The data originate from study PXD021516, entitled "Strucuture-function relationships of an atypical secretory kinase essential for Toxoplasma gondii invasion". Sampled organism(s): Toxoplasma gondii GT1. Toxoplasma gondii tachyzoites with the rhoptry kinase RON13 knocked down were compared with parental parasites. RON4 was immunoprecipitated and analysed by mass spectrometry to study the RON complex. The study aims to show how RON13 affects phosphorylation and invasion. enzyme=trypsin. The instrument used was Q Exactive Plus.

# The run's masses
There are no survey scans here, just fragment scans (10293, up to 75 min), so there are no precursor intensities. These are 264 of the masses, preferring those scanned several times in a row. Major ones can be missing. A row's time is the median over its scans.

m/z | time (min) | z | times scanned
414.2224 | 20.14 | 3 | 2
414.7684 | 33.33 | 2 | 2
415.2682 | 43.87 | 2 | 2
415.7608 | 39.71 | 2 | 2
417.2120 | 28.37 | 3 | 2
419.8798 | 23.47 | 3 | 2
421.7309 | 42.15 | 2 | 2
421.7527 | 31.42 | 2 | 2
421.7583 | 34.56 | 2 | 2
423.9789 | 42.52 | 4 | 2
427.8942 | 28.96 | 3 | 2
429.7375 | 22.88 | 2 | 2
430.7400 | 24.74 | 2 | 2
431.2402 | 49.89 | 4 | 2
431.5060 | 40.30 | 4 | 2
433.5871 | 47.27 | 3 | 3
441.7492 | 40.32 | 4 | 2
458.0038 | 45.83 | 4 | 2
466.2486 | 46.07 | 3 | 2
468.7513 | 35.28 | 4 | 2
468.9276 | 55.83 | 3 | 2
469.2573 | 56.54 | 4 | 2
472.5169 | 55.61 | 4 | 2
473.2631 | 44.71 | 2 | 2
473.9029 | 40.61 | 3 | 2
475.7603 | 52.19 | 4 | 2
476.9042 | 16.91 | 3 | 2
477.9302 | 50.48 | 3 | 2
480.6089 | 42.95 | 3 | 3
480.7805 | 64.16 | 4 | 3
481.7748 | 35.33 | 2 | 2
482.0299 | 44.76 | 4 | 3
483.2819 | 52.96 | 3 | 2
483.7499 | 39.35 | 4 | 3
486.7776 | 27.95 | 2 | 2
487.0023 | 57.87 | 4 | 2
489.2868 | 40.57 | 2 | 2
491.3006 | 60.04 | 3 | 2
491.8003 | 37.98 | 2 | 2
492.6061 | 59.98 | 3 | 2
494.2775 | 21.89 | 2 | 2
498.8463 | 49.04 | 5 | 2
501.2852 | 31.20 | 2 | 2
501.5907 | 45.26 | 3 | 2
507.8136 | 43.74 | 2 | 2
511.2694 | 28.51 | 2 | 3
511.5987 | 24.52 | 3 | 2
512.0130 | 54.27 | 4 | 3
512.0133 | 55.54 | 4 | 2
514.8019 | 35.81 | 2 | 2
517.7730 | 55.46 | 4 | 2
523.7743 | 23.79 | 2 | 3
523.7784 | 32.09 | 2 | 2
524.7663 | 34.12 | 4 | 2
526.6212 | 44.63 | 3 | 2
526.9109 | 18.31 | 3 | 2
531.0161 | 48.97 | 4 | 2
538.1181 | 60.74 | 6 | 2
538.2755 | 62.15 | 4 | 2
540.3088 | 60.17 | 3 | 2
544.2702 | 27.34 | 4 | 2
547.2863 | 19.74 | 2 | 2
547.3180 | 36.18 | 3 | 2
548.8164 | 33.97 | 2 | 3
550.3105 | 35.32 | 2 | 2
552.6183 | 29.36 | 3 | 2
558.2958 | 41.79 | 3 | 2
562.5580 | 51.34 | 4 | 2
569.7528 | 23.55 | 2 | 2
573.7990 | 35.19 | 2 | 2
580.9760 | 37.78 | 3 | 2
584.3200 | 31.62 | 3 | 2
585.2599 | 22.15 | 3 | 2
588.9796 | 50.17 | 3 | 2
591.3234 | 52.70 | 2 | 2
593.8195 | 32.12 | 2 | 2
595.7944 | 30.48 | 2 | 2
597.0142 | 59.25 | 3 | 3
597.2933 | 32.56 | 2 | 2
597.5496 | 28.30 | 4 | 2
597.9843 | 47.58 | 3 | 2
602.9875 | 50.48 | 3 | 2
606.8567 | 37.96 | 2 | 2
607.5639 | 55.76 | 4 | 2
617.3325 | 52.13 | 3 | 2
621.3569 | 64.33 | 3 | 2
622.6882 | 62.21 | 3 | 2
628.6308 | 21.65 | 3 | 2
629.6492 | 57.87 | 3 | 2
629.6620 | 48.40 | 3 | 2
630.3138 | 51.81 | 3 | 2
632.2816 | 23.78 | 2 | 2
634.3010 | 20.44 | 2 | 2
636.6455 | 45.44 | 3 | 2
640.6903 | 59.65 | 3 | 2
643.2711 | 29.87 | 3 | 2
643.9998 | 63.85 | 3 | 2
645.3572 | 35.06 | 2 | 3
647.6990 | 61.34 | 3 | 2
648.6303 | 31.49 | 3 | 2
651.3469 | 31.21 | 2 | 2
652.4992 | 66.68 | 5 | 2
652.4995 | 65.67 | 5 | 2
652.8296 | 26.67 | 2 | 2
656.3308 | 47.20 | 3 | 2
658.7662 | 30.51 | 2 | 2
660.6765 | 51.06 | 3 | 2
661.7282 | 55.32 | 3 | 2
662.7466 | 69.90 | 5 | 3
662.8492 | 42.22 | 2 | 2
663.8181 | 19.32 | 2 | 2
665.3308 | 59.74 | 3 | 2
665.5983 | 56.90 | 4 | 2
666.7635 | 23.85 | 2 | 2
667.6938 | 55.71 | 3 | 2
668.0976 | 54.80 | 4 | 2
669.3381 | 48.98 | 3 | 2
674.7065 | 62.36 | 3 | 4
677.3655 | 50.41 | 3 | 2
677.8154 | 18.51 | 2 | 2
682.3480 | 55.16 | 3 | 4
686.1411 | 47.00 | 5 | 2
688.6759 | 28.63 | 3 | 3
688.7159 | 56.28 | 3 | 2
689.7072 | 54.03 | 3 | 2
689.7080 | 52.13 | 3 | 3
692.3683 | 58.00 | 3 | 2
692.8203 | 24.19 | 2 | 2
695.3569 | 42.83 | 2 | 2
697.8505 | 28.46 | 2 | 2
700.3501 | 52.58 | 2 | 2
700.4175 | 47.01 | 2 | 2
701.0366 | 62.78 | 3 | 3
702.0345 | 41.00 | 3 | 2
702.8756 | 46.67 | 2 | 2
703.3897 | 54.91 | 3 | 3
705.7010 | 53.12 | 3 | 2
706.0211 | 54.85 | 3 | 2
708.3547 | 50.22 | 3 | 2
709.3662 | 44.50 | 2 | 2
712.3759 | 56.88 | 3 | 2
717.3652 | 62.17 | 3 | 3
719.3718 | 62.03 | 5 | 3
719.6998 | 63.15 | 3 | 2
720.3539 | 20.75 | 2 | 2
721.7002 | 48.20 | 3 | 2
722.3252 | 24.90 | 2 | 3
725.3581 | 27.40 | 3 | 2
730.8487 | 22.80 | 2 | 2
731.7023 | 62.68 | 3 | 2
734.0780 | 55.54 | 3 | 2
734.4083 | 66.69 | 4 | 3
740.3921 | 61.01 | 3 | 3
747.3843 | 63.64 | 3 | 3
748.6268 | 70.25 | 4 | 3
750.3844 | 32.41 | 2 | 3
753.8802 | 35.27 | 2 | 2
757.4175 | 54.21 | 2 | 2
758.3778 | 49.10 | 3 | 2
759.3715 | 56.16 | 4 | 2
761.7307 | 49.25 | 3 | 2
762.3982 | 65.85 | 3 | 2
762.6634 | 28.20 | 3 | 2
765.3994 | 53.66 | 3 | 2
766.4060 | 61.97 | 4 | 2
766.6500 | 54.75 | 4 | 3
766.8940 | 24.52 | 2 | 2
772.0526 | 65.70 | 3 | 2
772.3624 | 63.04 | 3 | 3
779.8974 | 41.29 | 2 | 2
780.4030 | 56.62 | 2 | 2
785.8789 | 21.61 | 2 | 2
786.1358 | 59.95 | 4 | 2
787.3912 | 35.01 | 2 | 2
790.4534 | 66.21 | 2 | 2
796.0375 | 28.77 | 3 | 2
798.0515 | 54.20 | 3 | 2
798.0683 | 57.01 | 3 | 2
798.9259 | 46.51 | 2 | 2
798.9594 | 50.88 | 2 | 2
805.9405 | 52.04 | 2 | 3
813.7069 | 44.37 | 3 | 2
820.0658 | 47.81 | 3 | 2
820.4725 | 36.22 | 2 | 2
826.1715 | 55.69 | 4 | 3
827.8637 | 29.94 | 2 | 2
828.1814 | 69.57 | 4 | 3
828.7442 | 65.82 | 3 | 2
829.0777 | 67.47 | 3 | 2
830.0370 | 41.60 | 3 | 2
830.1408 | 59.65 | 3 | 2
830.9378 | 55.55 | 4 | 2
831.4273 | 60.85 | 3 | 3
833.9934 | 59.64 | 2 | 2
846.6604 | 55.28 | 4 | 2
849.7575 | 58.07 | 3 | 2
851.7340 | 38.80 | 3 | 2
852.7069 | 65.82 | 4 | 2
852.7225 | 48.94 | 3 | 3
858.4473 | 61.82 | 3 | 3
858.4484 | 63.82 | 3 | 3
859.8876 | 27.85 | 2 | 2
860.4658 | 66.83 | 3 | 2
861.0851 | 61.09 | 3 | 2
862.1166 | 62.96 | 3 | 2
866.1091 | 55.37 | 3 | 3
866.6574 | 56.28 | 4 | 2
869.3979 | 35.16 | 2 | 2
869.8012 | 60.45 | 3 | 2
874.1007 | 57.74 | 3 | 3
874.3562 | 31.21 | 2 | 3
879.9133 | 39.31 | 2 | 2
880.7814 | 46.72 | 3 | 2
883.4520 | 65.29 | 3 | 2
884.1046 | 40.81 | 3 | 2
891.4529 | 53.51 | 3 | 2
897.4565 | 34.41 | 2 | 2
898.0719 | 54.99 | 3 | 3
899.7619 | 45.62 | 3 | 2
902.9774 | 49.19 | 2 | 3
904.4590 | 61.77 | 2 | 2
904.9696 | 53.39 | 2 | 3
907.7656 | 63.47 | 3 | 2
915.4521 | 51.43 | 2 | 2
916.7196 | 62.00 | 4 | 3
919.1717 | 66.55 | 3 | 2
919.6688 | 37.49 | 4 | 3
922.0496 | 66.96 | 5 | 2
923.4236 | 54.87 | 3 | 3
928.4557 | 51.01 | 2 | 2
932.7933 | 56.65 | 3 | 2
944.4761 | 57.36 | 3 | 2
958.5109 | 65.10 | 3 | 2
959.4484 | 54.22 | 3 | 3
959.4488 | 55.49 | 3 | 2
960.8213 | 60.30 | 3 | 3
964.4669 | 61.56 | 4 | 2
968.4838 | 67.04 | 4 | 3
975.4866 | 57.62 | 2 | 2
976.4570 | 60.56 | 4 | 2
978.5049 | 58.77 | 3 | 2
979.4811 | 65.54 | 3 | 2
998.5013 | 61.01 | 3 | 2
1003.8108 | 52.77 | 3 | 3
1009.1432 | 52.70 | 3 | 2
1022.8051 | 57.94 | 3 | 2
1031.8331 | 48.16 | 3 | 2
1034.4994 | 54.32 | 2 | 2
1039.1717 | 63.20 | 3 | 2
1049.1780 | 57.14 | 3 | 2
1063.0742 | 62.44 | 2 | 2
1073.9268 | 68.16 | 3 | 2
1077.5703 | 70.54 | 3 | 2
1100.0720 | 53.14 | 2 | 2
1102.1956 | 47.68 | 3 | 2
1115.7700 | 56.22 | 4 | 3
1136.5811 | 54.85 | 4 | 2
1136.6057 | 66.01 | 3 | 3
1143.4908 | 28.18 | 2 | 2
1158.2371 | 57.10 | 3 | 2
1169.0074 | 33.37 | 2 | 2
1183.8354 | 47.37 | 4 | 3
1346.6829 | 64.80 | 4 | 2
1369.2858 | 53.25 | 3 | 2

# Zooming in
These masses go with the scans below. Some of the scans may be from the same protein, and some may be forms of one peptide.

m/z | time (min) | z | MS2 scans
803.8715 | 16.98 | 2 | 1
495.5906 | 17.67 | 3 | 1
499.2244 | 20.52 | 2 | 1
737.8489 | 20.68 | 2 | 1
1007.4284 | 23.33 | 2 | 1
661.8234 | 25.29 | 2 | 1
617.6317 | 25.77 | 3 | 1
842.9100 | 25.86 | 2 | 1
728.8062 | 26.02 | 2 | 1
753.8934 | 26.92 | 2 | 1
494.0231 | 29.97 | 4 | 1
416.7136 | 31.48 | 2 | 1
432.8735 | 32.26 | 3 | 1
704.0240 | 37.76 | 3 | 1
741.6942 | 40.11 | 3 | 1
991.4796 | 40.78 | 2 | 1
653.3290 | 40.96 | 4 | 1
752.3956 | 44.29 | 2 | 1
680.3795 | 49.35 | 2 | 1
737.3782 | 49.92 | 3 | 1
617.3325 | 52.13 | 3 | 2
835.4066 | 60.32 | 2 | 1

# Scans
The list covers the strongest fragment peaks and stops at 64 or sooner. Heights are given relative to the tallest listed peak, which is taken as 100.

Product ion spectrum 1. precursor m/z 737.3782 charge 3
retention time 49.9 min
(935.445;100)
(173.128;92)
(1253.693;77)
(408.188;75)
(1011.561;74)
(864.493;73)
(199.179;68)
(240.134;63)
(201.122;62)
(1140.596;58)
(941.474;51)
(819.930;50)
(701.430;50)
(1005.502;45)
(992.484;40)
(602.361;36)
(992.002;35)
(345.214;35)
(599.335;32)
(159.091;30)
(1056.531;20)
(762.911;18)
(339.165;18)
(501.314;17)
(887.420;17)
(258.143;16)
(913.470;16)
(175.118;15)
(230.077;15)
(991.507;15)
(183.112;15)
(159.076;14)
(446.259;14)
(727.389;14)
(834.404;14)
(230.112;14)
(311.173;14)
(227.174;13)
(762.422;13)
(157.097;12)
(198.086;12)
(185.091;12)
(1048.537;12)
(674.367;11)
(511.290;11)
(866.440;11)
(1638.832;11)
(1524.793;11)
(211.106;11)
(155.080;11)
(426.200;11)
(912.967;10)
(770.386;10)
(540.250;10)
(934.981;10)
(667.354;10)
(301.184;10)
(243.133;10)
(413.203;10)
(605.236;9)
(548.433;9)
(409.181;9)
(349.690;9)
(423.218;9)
Annotation: 345.214 (y_3), 501.314 (y_4), 602.361 (y_5), 701.430 (y_6), 864.493 (y_7), 1011.561 (y_8), 1140.596 (y_9), 1253.693 (y_10), 762.422 (y_13²⁺), 1638.832 (y_14), 819.930 (y_14²⁺), 912.967 (y_15²⁺), 941.474 (y_16²⁺), 1005.502 (y_18²⁺), 201.122 (b_2), 258.143 (b_3), 183.112 (b_2-H2O), 240.134 (b_3-H2O), 311.173 (b_4-H2O), 173.128 (a_2), 157.097 (GV internal), 159.076 (TG internal), 230.077 (DN internal), 230.112 (TGA internal), 243.133 (LE internal), 159.091 (immonium W), 913.470 (y_15²⁺ isotope)
Peptide call: VTGAGWDNGVLEFYVTRPTK
Confidence in the match: 99%
Source protein: MIC2-associated protein M2AP (TGGT1_214940, A0A125YM06)

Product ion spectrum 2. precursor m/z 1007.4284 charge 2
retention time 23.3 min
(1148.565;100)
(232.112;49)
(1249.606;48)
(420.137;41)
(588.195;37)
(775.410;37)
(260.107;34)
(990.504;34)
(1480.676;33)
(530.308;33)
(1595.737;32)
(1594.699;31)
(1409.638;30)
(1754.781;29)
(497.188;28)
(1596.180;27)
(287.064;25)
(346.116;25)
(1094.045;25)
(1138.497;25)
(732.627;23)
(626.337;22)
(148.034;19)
Annotation: 530.308 (y_5), 775.410 (y_8), 990.504 (y_11), 1148.565 (y_13), 1249.606 (y_14), 1409.638 (y_15), 1480.676 (y_16), 1594.699 (y_17), 1754.781 (y_18), 260.107 (b_2), 420.137 (b_3), 588.195 (b_5-NH3), 232.112 (a_2), 346.116 (C(cam)NA internal)
Peptide call: C(cam)VC(cam)NAC(cam)TGTGSATGSGGIQR
Confidence in the match: 90%
Source protein: DnaJ C terminal region domain-containing protein (TGGT1_207760, S7VY71)

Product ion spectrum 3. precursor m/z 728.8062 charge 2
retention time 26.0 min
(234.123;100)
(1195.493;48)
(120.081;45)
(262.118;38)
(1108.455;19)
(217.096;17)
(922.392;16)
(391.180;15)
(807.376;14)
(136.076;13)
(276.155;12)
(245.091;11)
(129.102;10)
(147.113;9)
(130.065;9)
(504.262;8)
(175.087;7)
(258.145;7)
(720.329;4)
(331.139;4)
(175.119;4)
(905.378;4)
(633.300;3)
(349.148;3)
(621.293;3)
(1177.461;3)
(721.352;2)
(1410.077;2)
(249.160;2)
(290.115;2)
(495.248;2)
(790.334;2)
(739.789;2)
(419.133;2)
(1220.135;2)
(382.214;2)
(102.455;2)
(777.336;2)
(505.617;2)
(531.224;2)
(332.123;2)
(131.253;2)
Annotation: 147.113 (y_1), 276.155 (y_2), 391.180 (y_3), 504.262 (y_4), 633.300 (y_5), 720.329 (y_6), 807.376 (y_7), 922.392 (y_8), 1108.455 (y_10), 1195.493 (y_11), 262.118 (b_2), 349.148 (b_3), 129.102 (y_1-H2O), 258.145 (y_2-H2O), 790.334 (y_7-NH3), 905.378 (y_8-NH3), 1177.461 (y_11-H2O), 245.091 (b_2-NH3), 331.139 (b_3-H2O), 332.123 (b_3-NH3), 234.123 (a_2), 120.081 (immonium F)
Peptide call: NFSGEDSSEIDEK
Confidence in the match: 99%
Source protein: MIC2-associated protein M2AP (TGGT1_214940, A0A125YM06)

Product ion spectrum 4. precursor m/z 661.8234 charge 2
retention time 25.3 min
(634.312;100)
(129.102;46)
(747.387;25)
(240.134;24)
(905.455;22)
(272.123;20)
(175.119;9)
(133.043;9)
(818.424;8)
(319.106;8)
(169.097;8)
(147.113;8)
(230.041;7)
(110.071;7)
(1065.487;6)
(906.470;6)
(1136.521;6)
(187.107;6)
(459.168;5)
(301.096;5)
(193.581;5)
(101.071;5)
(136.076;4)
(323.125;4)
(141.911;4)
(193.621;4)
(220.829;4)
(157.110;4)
Annotation: 175.119 (y_1), 634.312 (y_6), 747.387 (y_7), 818.424 (y_8), 905.455 (y_9), 1065.487 (y_10), 1136.521 (y_11), 187.107 (b_2), 169.097 (b_2-H2O), 240.134 (b_3-H2O), 272.123 (PSS internal), 319.106 (SAC(cam) internal), 133.043 (immonium C(cam))
Peptide call: VSAC(cam)SALPSSSTR
Confidence in the match: 99%
Source protein: WD domain, G-beta repeat-containing protein (TGGT1_230030, S7WIQ7)

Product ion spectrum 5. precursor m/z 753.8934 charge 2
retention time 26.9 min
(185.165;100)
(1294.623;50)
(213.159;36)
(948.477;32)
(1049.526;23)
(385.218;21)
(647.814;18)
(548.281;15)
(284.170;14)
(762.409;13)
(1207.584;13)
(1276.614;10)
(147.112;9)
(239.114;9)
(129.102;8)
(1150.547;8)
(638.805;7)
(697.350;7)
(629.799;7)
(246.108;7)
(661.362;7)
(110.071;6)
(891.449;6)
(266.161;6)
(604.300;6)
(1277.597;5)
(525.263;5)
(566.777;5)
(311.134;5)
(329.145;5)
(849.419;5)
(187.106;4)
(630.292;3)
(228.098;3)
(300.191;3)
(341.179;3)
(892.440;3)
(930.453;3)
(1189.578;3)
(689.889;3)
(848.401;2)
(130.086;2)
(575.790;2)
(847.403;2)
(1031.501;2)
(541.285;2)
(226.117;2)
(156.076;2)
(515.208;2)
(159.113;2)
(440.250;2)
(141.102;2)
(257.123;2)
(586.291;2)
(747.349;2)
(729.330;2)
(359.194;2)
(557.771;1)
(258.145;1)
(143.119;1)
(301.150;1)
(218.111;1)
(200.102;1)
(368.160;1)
Annotation: 147.112 (y_1), 284.170 (y_2), 385.218 (y_3), 548.281 (y_4), 661.362 (y_5), 762.409 (y_6), 891.449 (y_7), 948.477 (y_8), 1049.526 (y_9), 525.263 (y_9²⁺), 575.790 (y_10²⁺), 1207.584 (y_11), 604.300 (y_11²⁺), 1294.623 (y_12), 647.814 (y_12²⁺), 697.350 (y_13²⁺), 213.159 (b_2), 300.191 (b_3), 129.102 (y_1-H2O), 130.086 (y_1-NH3), 266.161 (y_2-H2O), 930.453 (y_8-H2O), 1031.501 (y_9-H2O), 566.777 (y_10-H2O²⁺), 1189.578 (y_11-H2O), 1276.614 (y_12-H2O), 1277.597 (y_12-NH3), 638.805 (y_12-H2O²⁺), 440.250 (b_5-H2O), 185.165 (a_2), 159.113 (VS-CO internal), 187.106 (VS internal), 228.098 (SGT-H2O internal), 239.114 (TH internal), 246.108 (SGT internal), 110.071 (immonium H)
Peptide call: LVSGTTGETLYTHK
Confidence in the match: 99%
Source protein: acid phosphatase (TGGT1_219320, S7V1S3)

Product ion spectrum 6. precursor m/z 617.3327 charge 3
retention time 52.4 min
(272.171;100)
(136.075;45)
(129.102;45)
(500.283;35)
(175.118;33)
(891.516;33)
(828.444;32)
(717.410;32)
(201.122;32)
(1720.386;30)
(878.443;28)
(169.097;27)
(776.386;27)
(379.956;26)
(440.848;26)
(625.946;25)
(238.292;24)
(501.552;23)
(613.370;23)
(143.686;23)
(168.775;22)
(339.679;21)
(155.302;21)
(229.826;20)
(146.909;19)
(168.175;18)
Annotation: 175.118 (y_1), 500.283 (y_4), 613.370 (y_5), 828.444 (y_7), 776.386 (b_7)
Peptide call: KSIDAFNFVSQLPEVR
Confidence in the match: 90%
Source protein: acid phosphatase (TGGT1_219320, S7V1S3)

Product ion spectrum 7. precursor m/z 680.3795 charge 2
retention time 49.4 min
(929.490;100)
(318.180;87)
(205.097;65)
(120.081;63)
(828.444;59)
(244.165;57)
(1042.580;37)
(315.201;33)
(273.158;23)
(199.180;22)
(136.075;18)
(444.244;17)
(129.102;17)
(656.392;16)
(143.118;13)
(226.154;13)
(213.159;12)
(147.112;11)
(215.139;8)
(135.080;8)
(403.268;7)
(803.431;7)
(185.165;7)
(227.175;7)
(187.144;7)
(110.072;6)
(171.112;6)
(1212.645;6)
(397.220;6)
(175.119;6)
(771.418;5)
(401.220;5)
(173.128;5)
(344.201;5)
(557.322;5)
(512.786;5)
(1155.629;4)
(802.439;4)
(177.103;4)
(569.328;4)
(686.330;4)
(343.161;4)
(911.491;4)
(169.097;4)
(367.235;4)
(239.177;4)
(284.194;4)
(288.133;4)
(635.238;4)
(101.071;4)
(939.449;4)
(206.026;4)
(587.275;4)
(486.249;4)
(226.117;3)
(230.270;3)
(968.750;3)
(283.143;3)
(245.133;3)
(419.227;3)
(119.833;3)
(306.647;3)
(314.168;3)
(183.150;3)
Annotation: 147.112 (y_1), 244.165 (y_2), 315.201 (y_3), 444.244 (y_4), 656.392 (y_6), 771.418 (y_7), 828.444 (y_8), 929.490 (y_9), 1042.580 (y_10), 205.097 (b_2), 318.180 (b_3), 803.431 (b_8), 129.102 (y_1-H2O), 226.154 (y_2-H2O), 512.786 (y_10-H2O²⁺), 569.328 (y_11-H2O²⁺), 177.103 (a_2), 143.118 (GL-CO internal), 169.097 (AP internal), 171.112 (GL internal), 185.165 (VL-CO internal), 187.144 (LT-CO internal), 199.180 (LL-CO internal), 213.159 (VL internal), 215.139 (LT internal), 227.175 (LL internal), 284.194 (GLL internal), 314.168 (LEA internal), 120.081 (immonium F)
Peptide call: FGLLTGDVLEAPK
Confidence in the match: 99%
Source protein: XPG N-terminal domain-containing protein (TGGT1_212250, S7UVX9)

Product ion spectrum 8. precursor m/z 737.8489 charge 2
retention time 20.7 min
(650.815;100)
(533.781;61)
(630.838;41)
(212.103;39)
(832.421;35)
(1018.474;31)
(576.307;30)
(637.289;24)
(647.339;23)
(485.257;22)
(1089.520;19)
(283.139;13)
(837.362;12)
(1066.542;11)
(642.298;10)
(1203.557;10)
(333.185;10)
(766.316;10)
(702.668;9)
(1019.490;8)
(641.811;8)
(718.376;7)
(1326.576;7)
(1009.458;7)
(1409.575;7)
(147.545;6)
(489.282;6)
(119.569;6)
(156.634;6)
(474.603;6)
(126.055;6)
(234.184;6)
Annotation: 333.185 (y_3), 489.282 (y_5), 576.307 (y_6), 647.339 (y_7), 718.376 (y_8), 832.421 (y_9), 1018.474 (y_11), 1089.520 (y_12), 1203.557 (y_13), 650.815 (y_14²⁺), 641.811 (y_14-H2O²⁺), 642.298 (y_14-NH3²⁺), 212.103 (PN internal), 283.139 (PNA internal)
Peptide call: SSPNAGENAASGVASR
Confidence in the match: 99%
Source protein: SANT domain-containing protein (TGGT1_237520, S7UR69)

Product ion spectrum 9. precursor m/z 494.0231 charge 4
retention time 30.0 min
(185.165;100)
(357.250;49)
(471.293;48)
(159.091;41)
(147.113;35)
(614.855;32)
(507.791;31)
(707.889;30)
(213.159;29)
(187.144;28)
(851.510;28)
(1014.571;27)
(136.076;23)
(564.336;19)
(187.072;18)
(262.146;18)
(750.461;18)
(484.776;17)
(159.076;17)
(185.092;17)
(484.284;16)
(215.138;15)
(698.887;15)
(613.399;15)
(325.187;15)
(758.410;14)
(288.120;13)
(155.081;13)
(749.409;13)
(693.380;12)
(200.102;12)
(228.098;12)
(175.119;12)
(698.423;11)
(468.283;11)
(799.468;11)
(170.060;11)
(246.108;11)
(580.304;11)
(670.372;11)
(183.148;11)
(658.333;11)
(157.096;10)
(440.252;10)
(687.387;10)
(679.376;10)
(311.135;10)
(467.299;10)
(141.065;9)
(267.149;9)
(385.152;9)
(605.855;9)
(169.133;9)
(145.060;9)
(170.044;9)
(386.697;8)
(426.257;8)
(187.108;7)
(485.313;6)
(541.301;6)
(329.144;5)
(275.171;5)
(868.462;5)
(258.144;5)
Compared with scan 5, this peptide measures about 466.29 Da heavier. Recurring here: that scan's b_2 and y_1. Shifted by that mass, divided by the ion's charge: that scan's y_2 to 750.461 (y_6 here), y_3 to 851.510 (y_7 here), y_4 to 1014.571 (y_8 here), y_9²⁺ to 758.410 (y_13²⁺ here).
Annotation: 147.113 (y_1), 357.250 (y_3), 485.313 (y_4), 613.399 (y_5), 750.461 (y_6), 851.510 (y_7), 426.257 (y_7²⁺), 1014.571 (y_8), 507.791 (y_8²⁺), 564.336 (y_9²⁺), 614.855 (y_10²⁺), 679.376 (y_11²⁺), 707.889 (y_12²⁺), 758.410 (y_13²⁺), 213.159 (b_2), 467.299 (y_4-H2O), 468.283 (y_4-NH3), 605.855 (y_10-H2O²⁺), 670.372 (y_11-H2O²⁺), 698.887 (y_12-H2O²⁺), 749.409 (y_13-H2O²⁺), 440.252 (b_5-H2O), 541.301 (b_6-H2O), 185.165 (a_2), 141.065 (GT-H2O internal), 145.060 (SG internal), 159.076 (GT internal), 187.072 (GE internal), 187.108 (VS internal), 187.144 (TL-CO internal), 215.138 (TL internal), 228.098 (SGT-H2O internal), 246.108 (SGT internal), 288.120 (TGE internal), 136.076 (immonium Y)
Peptide call: LVSGTTGETLYTHKQPLK
Confidence in the match: 99%
Source protein: acid phosphatase (TGGT1_219320, S7V1S3)

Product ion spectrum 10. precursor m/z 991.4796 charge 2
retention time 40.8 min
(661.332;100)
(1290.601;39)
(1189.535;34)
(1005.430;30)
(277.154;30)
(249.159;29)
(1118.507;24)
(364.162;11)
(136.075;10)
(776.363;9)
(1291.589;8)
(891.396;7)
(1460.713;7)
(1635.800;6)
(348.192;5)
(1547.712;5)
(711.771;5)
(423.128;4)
Annotation: 364.162 (y_3), 661.332 (y_6), 776.363 (y_7), 891.396 (y_8), 1005.430 (y_9), 1118.507 (y_10), 1189.535 (y_11), 1290.601 (y_12), 1460.713 (y_14), 1547.712 (y_15), 277.154 (b_2), 348.192 (b_3), 249.159 (a_2), 136.075 (immonium Y)
Peptide call: LYASSGLTAINDDPSLGC(cam)K
Confidence in the match: 99%
Source protein: MIC2-associated protein M2AP (TGGT1_214940, A0A125YM06)

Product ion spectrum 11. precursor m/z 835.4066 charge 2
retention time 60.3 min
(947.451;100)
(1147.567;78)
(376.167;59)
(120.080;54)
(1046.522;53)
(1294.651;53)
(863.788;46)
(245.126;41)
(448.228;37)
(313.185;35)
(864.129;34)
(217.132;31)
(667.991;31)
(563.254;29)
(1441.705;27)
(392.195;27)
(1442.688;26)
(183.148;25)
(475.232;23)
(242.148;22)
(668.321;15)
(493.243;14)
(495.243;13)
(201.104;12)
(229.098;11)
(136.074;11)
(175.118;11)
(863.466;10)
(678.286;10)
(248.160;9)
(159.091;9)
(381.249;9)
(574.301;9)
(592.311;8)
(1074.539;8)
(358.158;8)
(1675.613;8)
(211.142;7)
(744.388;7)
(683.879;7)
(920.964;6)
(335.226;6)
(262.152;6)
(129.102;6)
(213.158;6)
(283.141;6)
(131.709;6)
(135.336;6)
Annotation: 175.118 (y_1), 262.152 (y_2), 448.228 (y_3), 563.254 (y_4), 678.286 (y_5), 947.451 (y_8), 1046.522 (y_9), 1147.567 (y_10), 1294.651 (y_11), 1441.705 (y_12), 229.098 (b_2), 376.167 (b_3), 245.126 (y_2-NH3), 358.158 (b_3-H2O), 201.104 (a_2), 213.158 (VL internal), 392.195 (PFF internal), 493.243 (PFFT internal), 592.311 (PFFTV internal), 120.080 (immonium F), 159.091 (immonium W)
Peptide call: MPFFTVLGVDDWSR
Confidence in the match: 99%
Source protein: acid phosphatase (TGGT1_219320, S7V1S3)

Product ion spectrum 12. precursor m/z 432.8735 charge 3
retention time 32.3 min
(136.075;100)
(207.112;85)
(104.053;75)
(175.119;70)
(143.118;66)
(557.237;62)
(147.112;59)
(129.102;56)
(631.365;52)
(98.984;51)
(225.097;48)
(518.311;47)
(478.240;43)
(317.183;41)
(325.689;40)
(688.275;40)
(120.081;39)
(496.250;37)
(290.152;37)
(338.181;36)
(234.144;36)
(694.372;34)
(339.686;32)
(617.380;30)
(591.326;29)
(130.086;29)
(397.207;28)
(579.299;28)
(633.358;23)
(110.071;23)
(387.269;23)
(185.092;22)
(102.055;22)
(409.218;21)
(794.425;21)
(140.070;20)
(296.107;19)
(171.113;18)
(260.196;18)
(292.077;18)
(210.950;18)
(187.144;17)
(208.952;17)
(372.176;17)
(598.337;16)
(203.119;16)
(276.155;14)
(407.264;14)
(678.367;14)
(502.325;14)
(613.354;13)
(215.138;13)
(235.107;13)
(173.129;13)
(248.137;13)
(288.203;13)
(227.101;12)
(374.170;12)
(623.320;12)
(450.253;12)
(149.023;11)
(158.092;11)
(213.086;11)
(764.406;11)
Annotation: 147.112 (y_1), 234.144 (y_2), 397.207 (y_3), 557.237 (y_4), 688.275 (y_5), 225.097 (b_2), 338.181 (b_3), 409.218 (b_4), 496.250 (b_5), 129.102 (y_1-H2O), 130.086 (y_1-NH3), 478.240 (b_5-H2O), 591.326 (b_6-H2O), 104.053 (immonium M), 110.071 (immonium H), 136.075 (immonium Y)
Peptide call: SHLASIMC(cam)YSK
Confidence in the match: 99%
Source protein: MIC2-associated protein M2AP (TGGT1_214940, A0A125YM06)

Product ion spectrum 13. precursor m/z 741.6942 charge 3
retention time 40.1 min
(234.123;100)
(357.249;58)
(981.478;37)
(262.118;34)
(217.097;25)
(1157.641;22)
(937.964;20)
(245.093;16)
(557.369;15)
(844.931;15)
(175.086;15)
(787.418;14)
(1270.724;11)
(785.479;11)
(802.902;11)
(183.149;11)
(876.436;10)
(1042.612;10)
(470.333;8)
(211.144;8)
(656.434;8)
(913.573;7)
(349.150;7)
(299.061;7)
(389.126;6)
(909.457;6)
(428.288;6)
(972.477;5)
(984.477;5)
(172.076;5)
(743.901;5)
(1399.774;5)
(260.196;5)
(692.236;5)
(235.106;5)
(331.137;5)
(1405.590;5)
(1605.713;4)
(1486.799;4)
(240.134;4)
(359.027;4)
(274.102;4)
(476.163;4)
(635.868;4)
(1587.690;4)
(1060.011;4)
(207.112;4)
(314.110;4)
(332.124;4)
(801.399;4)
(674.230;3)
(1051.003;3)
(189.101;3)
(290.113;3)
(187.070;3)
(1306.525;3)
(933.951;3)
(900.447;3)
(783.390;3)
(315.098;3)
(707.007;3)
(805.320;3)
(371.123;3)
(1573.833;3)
Compared with scan 3, this peptide measures about 766.46 Da heavier. The peaks in common include scan 3's b_2 and b_3. Shifted by that mass: scan 3's y_1 to 913.573 (y_8 here), y_2 to 1042.612 (y_9 here), y_3 to 1157.641 (y_10 here), y_4 to 1270.724 (y_11 here), y_5 to 1399.774 (y_12 here).
Annotation: 260.196 (y_2), 357.249 (y_3), 470.333 (y_4), 557.369 (y_5), 656.434 (y_6), 785.479 (y_7), 913.573 (y_8), 1042.612 (y_9), 1157.641 (y_10), 1270.724 (y_11), 635.868 (y_11²⁺), 1399.774 (y_12), 1486.799 (y_13), 743.901 (y_13²⁺), 1573.833 (y_14), 787.418 (y_14²⁺), 844.931 (y_15²⁺), 909.457 (y_16²⁺), 937.964 (y_17²⁺), 981.478 (y_18²⁺), 262.118 (b_2), 349.150 (b_3), 900.447 (y_16-H2O²⁺), 972.477 (y_18-H2O²⁺), 245.093 (b_2-NH3), 331.137 (b_3-H2O), 332.124 (b_3-NH3), 234.123 (a_2), 183.149 (LP-CO internal), 187.070 (GE internal), 207.112 (FS-CO internal), 211.144 (LP internal), 217.097 (FS-H2O internal), 235.106 (FS internal), 274.102 (SGE internal)
Peptide call: NFSGEDSSEIDEKEVSLPIK
Confidence in the match: 99%
Source protein: MIC2-associated protein M2AP (TGGT1_214940, A0A125YM06)

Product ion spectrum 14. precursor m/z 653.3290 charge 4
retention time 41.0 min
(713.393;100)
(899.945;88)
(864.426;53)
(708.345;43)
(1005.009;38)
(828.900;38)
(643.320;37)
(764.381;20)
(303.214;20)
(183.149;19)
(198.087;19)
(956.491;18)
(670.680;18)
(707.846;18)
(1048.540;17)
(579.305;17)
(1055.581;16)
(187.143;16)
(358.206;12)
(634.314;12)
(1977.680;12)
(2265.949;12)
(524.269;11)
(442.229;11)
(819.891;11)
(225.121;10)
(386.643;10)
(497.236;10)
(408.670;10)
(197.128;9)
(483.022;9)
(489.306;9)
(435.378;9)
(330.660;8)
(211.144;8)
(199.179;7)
Annotation: 303.214 (y_2), 713.393 (y_6), 643.320 (y_11²⁺), 707.846 (y_12²⁺), 764.381 (y_13²⁺), 828.900 (y_14²⁺), 864.426 (y_15²⁺), 899.945 (y_16²⁺), 956.491 (y_17²⁺), 1005.009 (y_18²⁺), 1048.540 (y_19²⁺), 634.314 (y_11-H2O²⁺), 819.891 (y_14-H2O²⁺), 198.087 (b_3-H2O), 497.236 (b_6-H2O), 183.149 (PI-CO internal), 211.144 (PI internal), 442.229 (EKPS internal)
Peptide call: GSAGLESPIAAELEEGEEKPSPEKR
Confidence in the match: 90%
Source protein: RNA helicase-1 (TGGT1_210370, S7UNR8)

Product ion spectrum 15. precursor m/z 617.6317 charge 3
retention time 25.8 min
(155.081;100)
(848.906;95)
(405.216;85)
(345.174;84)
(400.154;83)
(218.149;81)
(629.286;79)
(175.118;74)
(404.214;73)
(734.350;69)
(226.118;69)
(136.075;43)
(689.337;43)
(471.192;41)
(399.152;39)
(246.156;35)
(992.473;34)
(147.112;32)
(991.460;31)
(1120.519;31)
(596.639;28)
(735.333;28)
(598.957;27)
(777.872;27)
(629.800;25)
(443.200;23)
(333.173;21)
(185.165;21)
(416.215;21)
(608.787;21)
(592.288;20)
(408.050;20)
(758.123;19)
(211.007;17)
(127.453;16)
Annotation: 175.118 (y_1), 592.288 (y_5), 689.337 (y_6), 345.174 (y_6²⁺), 991.460 (y_10), 1120.519 (y_11), 629.286 (y_12²⁺), 734.350 (y_14²⁺), 777.872 (y_15²⁺), 848.906 (y_17²⁺), 155.081 (b_2), 226.118 (b_3)
Peptide call: GPAASPLHEGASSPSVAC(cam)R
Confidence in the match: 99%
Source protein: WD domain, G-beta repeat-containing protein (TGGT1_230030, S7WIQ7)

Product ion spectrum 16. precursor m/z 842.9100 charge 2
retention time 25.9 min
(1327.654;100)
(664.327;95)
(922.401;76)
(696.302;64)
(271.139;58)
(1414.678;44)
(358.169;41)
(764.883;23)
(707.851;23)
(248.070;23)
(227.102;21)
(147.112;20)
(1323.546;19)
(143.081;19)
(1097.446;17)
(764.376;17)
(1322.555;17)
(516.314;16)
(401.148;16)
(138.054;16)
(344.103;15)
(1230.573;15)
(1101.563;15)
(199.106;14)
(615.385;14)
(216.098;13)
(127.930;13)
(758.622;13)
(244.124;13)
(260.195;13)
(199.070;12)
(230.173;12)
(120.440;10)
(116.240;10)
Annotation: 147.112 (y_1), 260.195 (y_2), 516.314 (y_4), 615.385 (y_5), 1101.563 (y_9), 1230.573 (y_10), 1327.654 (y_11), 664.327 (y_11²⁺), 1414.678 (y_12), 707.851 (y_12²⁺), 143.081 (b_2), 271.139 (b_3), 358.169 (b_4), 199.106 (PE-CO internal), 216.098 (QS internal), 227.102 (PE internal)
Peptide call: AAQSPENNEEVQQLK
Confidence in the match: 99%
Source protein: Putative kinesin heavy chain (TGGT1_273560, S7V3F2)

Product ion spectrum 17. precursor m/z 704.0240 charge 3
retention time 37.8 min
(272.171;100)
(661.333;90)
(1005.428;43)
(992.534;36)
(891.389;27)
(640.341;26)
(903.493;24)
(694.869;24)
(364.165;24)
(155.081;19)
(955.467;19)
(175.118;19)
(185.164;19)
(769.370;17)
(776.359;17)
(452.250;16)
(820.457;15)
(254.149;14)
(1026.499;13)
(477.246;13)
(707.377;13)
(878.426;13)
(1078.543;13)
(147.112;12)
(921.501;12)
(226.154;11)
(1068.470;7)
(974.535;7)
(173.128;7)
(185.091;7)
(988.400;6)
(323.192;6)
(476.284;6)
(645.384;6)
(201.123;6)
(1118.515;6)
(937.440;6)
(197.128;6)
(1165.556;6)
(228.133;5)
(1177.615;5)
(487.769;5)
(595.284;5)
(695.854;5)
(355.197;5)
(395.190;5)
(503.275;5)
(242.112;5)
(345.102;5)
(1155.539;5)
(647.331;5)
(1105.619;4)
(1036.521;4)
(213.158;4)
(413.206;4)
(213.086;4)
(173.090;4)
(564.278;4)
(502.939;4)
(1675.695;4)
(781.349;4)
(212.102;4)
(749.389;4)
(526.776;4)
Against scan 10, this peptide measures about 128.11 Da heavier. The peaks in common include scan 10's y_3, y_6, y_7, y_8, y_9 and y_10.
Annotation: 147.112 (y_1), 364.165 (y_3), 477.246 (y_4), 564.278 (y_5), 661.333 (y_6), 776.359 (y_7), 891.389 (y_8), 1005.428 (y_9), 1118.515 (y_10), 595.284 (y_11²⁺), 476.284 (b_4), 707.377 (b_7), 820.457 (b_8), 921.501 (b_9), 992.534 (b_10), 1105.619 (b_11), 988.400 (y_9-NH3), 903.493 (b_9-H2O), 452.250 (b_9-H2O²⁺), 974.535 (b_10-H2O), 487.769 (b_10-H2O²⁺), 173.090 (TA internal), 173.128 (SL-CO internal), 185.091 (PS internal), 201.123 (SL internal), 213.086 (DP internal), 228.133 (IN internal), 345.102 (NDD internal), 355.197 (PSLG internal)
Peptide call: KLYASSGLTAINDDPSLGC(cam)K
Confidence in the match: 99%
Source protein: MIC2-associated protein M2AP (TGGT1_214940, A0A125YM06)
Likely interfering peptide: GPVEAWEPGVDPR/2 at m/z 704.85, with 155.081 (b_2), 175.118 (y_1), 254.149 (b_3), 272.171 (y_2), 640.341 (y_6), 955.467 (y_8), 1026.499 (y_9), 1155.539 (y_10)

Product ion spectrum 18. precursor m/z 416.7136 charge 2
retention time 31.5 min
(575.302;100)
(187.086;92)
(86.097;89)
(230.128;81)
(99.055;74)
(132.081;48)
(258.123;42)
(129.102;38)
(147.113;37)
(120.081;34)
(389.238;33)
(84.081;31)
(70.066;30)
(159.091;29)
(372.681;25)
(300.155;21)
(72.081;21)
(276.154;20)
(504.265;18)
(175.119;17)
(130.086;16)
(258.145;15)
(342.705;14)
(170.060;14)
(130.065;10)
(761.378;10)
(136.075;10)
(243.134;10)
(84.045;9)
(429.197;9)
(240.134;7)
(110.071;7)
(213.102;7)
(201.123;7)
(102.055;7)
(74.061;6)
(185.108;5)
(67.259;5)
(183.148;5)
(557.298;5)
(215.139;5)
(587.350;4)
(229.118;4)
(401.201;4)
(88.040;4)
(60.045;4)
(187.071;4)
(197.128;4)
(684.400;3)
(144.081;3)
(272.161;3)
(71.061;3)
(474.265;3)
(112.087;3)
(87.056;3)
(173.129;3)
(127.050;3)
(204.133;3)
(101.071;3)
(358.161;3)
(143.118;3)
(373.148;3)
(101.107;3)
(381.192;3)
Annotation: 147.113 (y_1), 276.154 (y_2), 389.238 (y_3), 504.265 (y_4), 575.302 (y_5), 761.378 (y_6), 381.192 (y_6²⁺), 258.123 (b_2), 129.102 (y_1-H2O), 130.086 (y_1-NH3), 258.145 (y_2-H2O), 372.681 (y_6-NH3²⁺), 230.128 (a_2), 187.071 (AD internal), 201.123 (DL-CO internal), 215.139 (LE-CO internal), 229.118 (DL internal), 243.134 (LE internal), 300.155 (ADL internal), 358.161 (DLE internal), 373.148 (WAD internal), 429.197 (ADLE internal), 84.045 (immonium E-H2O), 84.081 (immonium K-NH3), 86.097 (immonium L/I), 88.040 (immonium D), 101.107 (immonium K), 102.055 (immonium E), 159.091 (immonium W)
Peptide call: AWADLEK
Confidence in the match: 99%
Source protein: acid phosphatase (TGGT1_219320, S7V1S3)

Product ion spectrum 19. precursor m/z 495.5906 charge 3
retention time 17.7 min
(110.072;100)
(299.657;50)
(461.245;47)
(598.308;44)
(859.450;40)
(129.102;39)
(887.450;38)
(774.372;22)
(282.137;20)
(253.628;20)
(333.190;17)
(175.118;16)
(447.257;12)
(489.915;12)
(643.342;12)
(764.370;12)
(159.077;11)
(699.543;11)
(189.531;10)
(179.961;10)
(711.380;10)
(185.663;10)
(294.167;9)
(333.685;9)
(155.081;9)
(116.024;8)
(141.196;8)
Annotation: 175.118 (y_1), 333.190 (y_3), 461.245 (y_4), 598.308 (y_5), 299.657 (y_5²⁺), 711.380 (y_6), 774.372 (b_8), 887.450 (b_9), 489.915 (p-NH3³⁺), 159.077 (AS internal), 110.072 (immonium H)
Peptide call: SSRPTASSLHQASR
Confidence in the match: 90%
Source protein: Uncharacterized protein (TGGT1_247300, S7V0Z5)

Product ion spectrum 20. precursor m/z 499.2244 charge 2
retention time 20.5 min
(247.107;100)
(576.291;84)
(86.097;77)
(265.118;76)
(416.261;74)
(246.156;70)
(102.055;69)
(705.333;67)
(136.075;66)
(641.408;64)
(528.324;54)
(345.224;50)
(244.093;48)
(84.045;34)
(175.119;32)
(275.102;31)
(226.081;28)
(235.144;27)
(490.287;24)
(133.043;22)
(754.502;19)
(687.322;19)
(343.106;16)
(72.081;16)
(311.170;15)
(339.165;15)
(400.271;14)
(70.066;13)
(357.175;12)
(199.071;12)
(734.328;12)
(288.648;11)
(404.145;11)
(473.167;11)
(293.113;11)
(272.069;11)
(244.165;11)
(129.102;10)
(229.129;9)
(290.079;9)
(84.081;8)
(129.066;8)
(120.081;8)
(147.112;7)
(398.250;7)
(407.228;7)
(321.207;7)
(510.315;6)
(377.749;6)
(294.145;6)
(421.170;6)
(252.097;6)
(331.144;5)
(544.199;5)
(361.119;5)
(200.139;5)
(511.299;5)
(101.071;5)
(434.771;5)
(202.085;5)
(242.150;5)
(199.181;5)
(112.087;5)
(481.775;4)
Annotation: 175.119 (y_1), 246.156 (y_2), 345.224 (y_3), 416.261 (y_4), 576.291 (y_5), 288.648 (y_5²⁺), 705.333 (y_6), 293.113 (b_2), 229.129 (y_2-NH3), 398.250 (y_4-H2O), 687.322 (y_6-H2O), 275.102 (b_2-H2O), 404.145 (b_3-H2O), 102.055 (a_1), 265.118 (a_2), 242.150 (AVA internal), 272.069 (EC(cam)-H2O internal), 290.079 (EC(cam) internal), 331.144 (C(cam)AV internal), 343.106 (EC(cam)A-H2O internal), 361.119 (EC(cam)A internal), 72.081 (immonium V), 84.045 (immonium E-H2O), 112.087 (immonium R-NH3), 133.043 (immonium C(cam)), 136.075 (immonium Y)
Peptide call: EYEC(cam)AVAR
Confidence in the match: 99%
Source protein: Reticulon-like protein (TGGT1_226430, A0A125YHI4)

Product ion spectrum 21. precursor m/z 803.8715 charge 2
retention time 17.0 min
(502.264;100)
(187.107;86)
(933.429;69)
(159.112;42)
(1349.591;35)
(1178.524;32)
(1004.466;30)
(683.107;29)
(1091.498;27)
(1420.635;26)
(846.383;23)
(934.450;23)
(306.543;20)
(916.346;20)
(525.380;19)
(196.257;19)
Annotation: 502.264 (y_4), 846.383 (y_7), 933.429 (y_8), 1004.466 (y_9), 1091.498 (y_10), 1178.524 (y_11), 1349.591 (y_14), 1420.635 (y_15), 187.107 (b_2), 159.112 (a_2)
Peptide call: SVAGGGSSASSQEPTER
Confidence in the match: 99%
Source protein: WD domain, G-beta repeat-containing protein (TGGT1_230030, S7WIQ7)

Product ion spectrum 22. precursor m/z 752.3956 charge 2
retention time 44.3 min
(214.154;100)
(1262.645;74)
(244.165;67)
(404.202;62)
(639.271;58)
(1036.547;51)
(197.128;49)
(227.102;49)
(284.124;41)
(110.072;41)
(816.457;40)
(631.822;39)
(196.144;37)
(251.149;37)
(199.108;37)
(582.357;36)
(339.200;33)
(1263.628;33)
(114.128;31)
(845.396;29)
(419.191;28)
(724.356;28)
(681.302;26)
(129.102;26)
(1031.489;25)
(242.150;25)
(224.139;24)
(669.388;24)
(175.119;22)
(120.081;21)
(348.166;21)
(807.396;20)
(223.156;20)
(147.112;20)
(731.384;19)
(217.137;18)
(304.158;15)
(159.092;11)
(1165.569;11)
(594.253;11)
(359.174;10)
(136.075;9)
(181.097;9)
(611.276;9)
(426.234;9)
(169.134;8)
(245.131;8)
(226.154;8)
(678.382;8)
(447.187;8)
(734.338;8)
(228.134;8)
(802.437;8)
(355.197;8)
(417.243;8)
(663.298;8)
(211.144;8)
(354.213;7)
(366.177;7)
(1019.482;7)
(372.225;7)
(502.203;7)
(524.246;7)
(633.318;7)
Annotation: 147.112 (y_1), 244.165 (y_2), 372.225 (y_3), 582.357 (y_5), 669.388 (y_6), 816.457 (y_7), 1036.547 (y_9), 1165.569 (y_10), 1262.645 (y_11), 631.822 (y_11²⁺), 242.150 (b_2), 339.200 (b_3), 1019.482 (b_9), 129.102 (y_1-H2O), 226.154 (y_2-H2O), 354.213 (y_3-H2O), 355.197 (y_3-NH3), 224.139 (b_2-H2O), 214.154 (a_2), 284.124 (PEG internal), 426.234 (SPLQ internal), 447.187 (PEGY internal), 594.253 (PEGYF internal), 120.081 (immonium F), 136.075 (immonium Y)
Peptide call: QLPEGYFSPLQPK
Confidence in the match: 99%
Source protein: XPG N-terminal domain-containing protein (TGGT1_212250, S7UVX9)

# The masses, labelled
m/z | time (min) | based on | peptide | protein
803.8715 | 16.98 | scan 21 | SVAGGGSSASSQEPTER | WD domain, G-beta repeat-containing protein (S7WIQ7)
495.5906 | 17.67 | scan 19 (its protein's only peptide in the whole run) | SSRPTASSLHQASR | Uncharacterized protein (S7V0Z5) (rests on one peptide)
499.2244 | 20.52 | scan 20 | EYEC(cam)AVAR | Reticulon-like protein (A0A125YHI4)
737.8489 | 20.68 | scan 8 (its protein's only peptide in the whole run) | SSPNAGENAASGVASR | SANT domain-containing protein (S7UR69) (rests on one peptide)
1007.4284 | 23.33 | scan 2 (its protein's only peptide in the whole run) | C(cam)VC(cam)NAC(cam)TGTGSATGSGGIQR | DnaJ C terminal region domain-containing protein (S7VY71) (rests on one peptide)
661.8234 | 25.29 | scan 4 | VSAC(cam)SALPSSSTR | WD domain, G-beta repeat-containing protein (S7WIQ7)
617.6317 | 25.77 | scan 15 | GPAASPLHEGASSPSVAC(cam)R | WD domain, G-beta repeat-containing protein (S7WIQ7)
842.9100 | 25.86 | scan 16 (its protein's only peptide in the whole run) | AAQSPENNEEVQQLK | Putative kinesin heavy chain (S7V3F2) (rests on one peptide)
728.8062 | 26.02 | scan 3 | NFSGEDSSEIDEK | MIC2-associated protein M2AP (A0A125YM06)
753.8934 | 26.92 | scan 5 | LVSGTTGETLYTHK | acid phosphatase (S7V1S3)
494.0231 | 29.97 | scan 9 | LVSGTTGETLYTHKQPLK | acid phosphatase (S7V1S3)
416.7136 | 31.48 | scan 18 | AWADLEK | acid phosphatase (S7V1S3)
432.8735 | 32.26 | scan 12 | SHLASIMC(cam)YSK | MIC2-associated protein M2AP (A0A125YM06)
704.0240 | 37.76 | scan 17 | KLYASSGLTAINDDPSLGC(cam)K | MIC2-associated protein M2AP (A0A125YM06)
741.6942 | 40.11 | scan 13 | NFSGEDSSEIDEKEVSLPIK | MIC2-associated protein M2AP (A0A125YM06)
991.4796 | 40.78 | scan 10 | LYASSGLTAINDDPSLGC(cam)K | MIC2-associated protein M2AP (A0A125YM06)
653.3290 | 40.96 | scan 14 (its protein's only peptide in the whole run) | GSAGLESPIAAELEEGEEKPSPEKR | RNA helicase-1 (S7UNR8) (rests on one peptide)
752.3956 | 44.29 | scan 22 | QLPEGYFSPLQPK | XPG N-terminal domain-containing protein (S7UVX9)
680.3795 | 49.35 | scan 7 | FGLLTGDVLEAPK | XPG N-terminal domain-containing protein (S7UVX9)
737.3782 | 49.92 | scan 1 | VTGAGWDNGVLEFYVTRPTK | MIC2-associated protein M2AP (A0A125YM06)
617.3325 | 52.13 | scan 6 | KSIDAFNFVSQLPEVR | acid phosphatase (S7V1S3)
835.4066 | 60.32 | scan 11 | MPFFTVLGVDDWSR | acid phosphatase (S7V1S3)

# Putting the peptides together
- Scans 1, 3, 10, 12, 13 and 17: 6 peptides of MIC2-associated protein M2AP (TGGT1_214940, A0A125YM06). These scans cover residues 73-92, 100-110, 127-146 and 208-227 of its 330 residues.
- Scans 4, 15 and 21: 3 peptides of WD domain, G-beta repeat-containing protein (TGGT1_230030, S7WIQ7). These scans cover residues 6-24, 283-299 and 662-674 of its 797 residues.
- Scans 5, 6, 9, 11 and 18: 5 peptides of acid phosphatase (TGGT1_219320, S7V1S3). These scans cover residues 122-135, 233-239, 348-365 and 371-386 of its 431 residues.
- Scans 7 and 22: 2 peptides of XPG N-terminal domain-containing protein (TGGT1_212250, S7UVX9). These scans cover residues 535-547 and 634-646 of its 767 residues.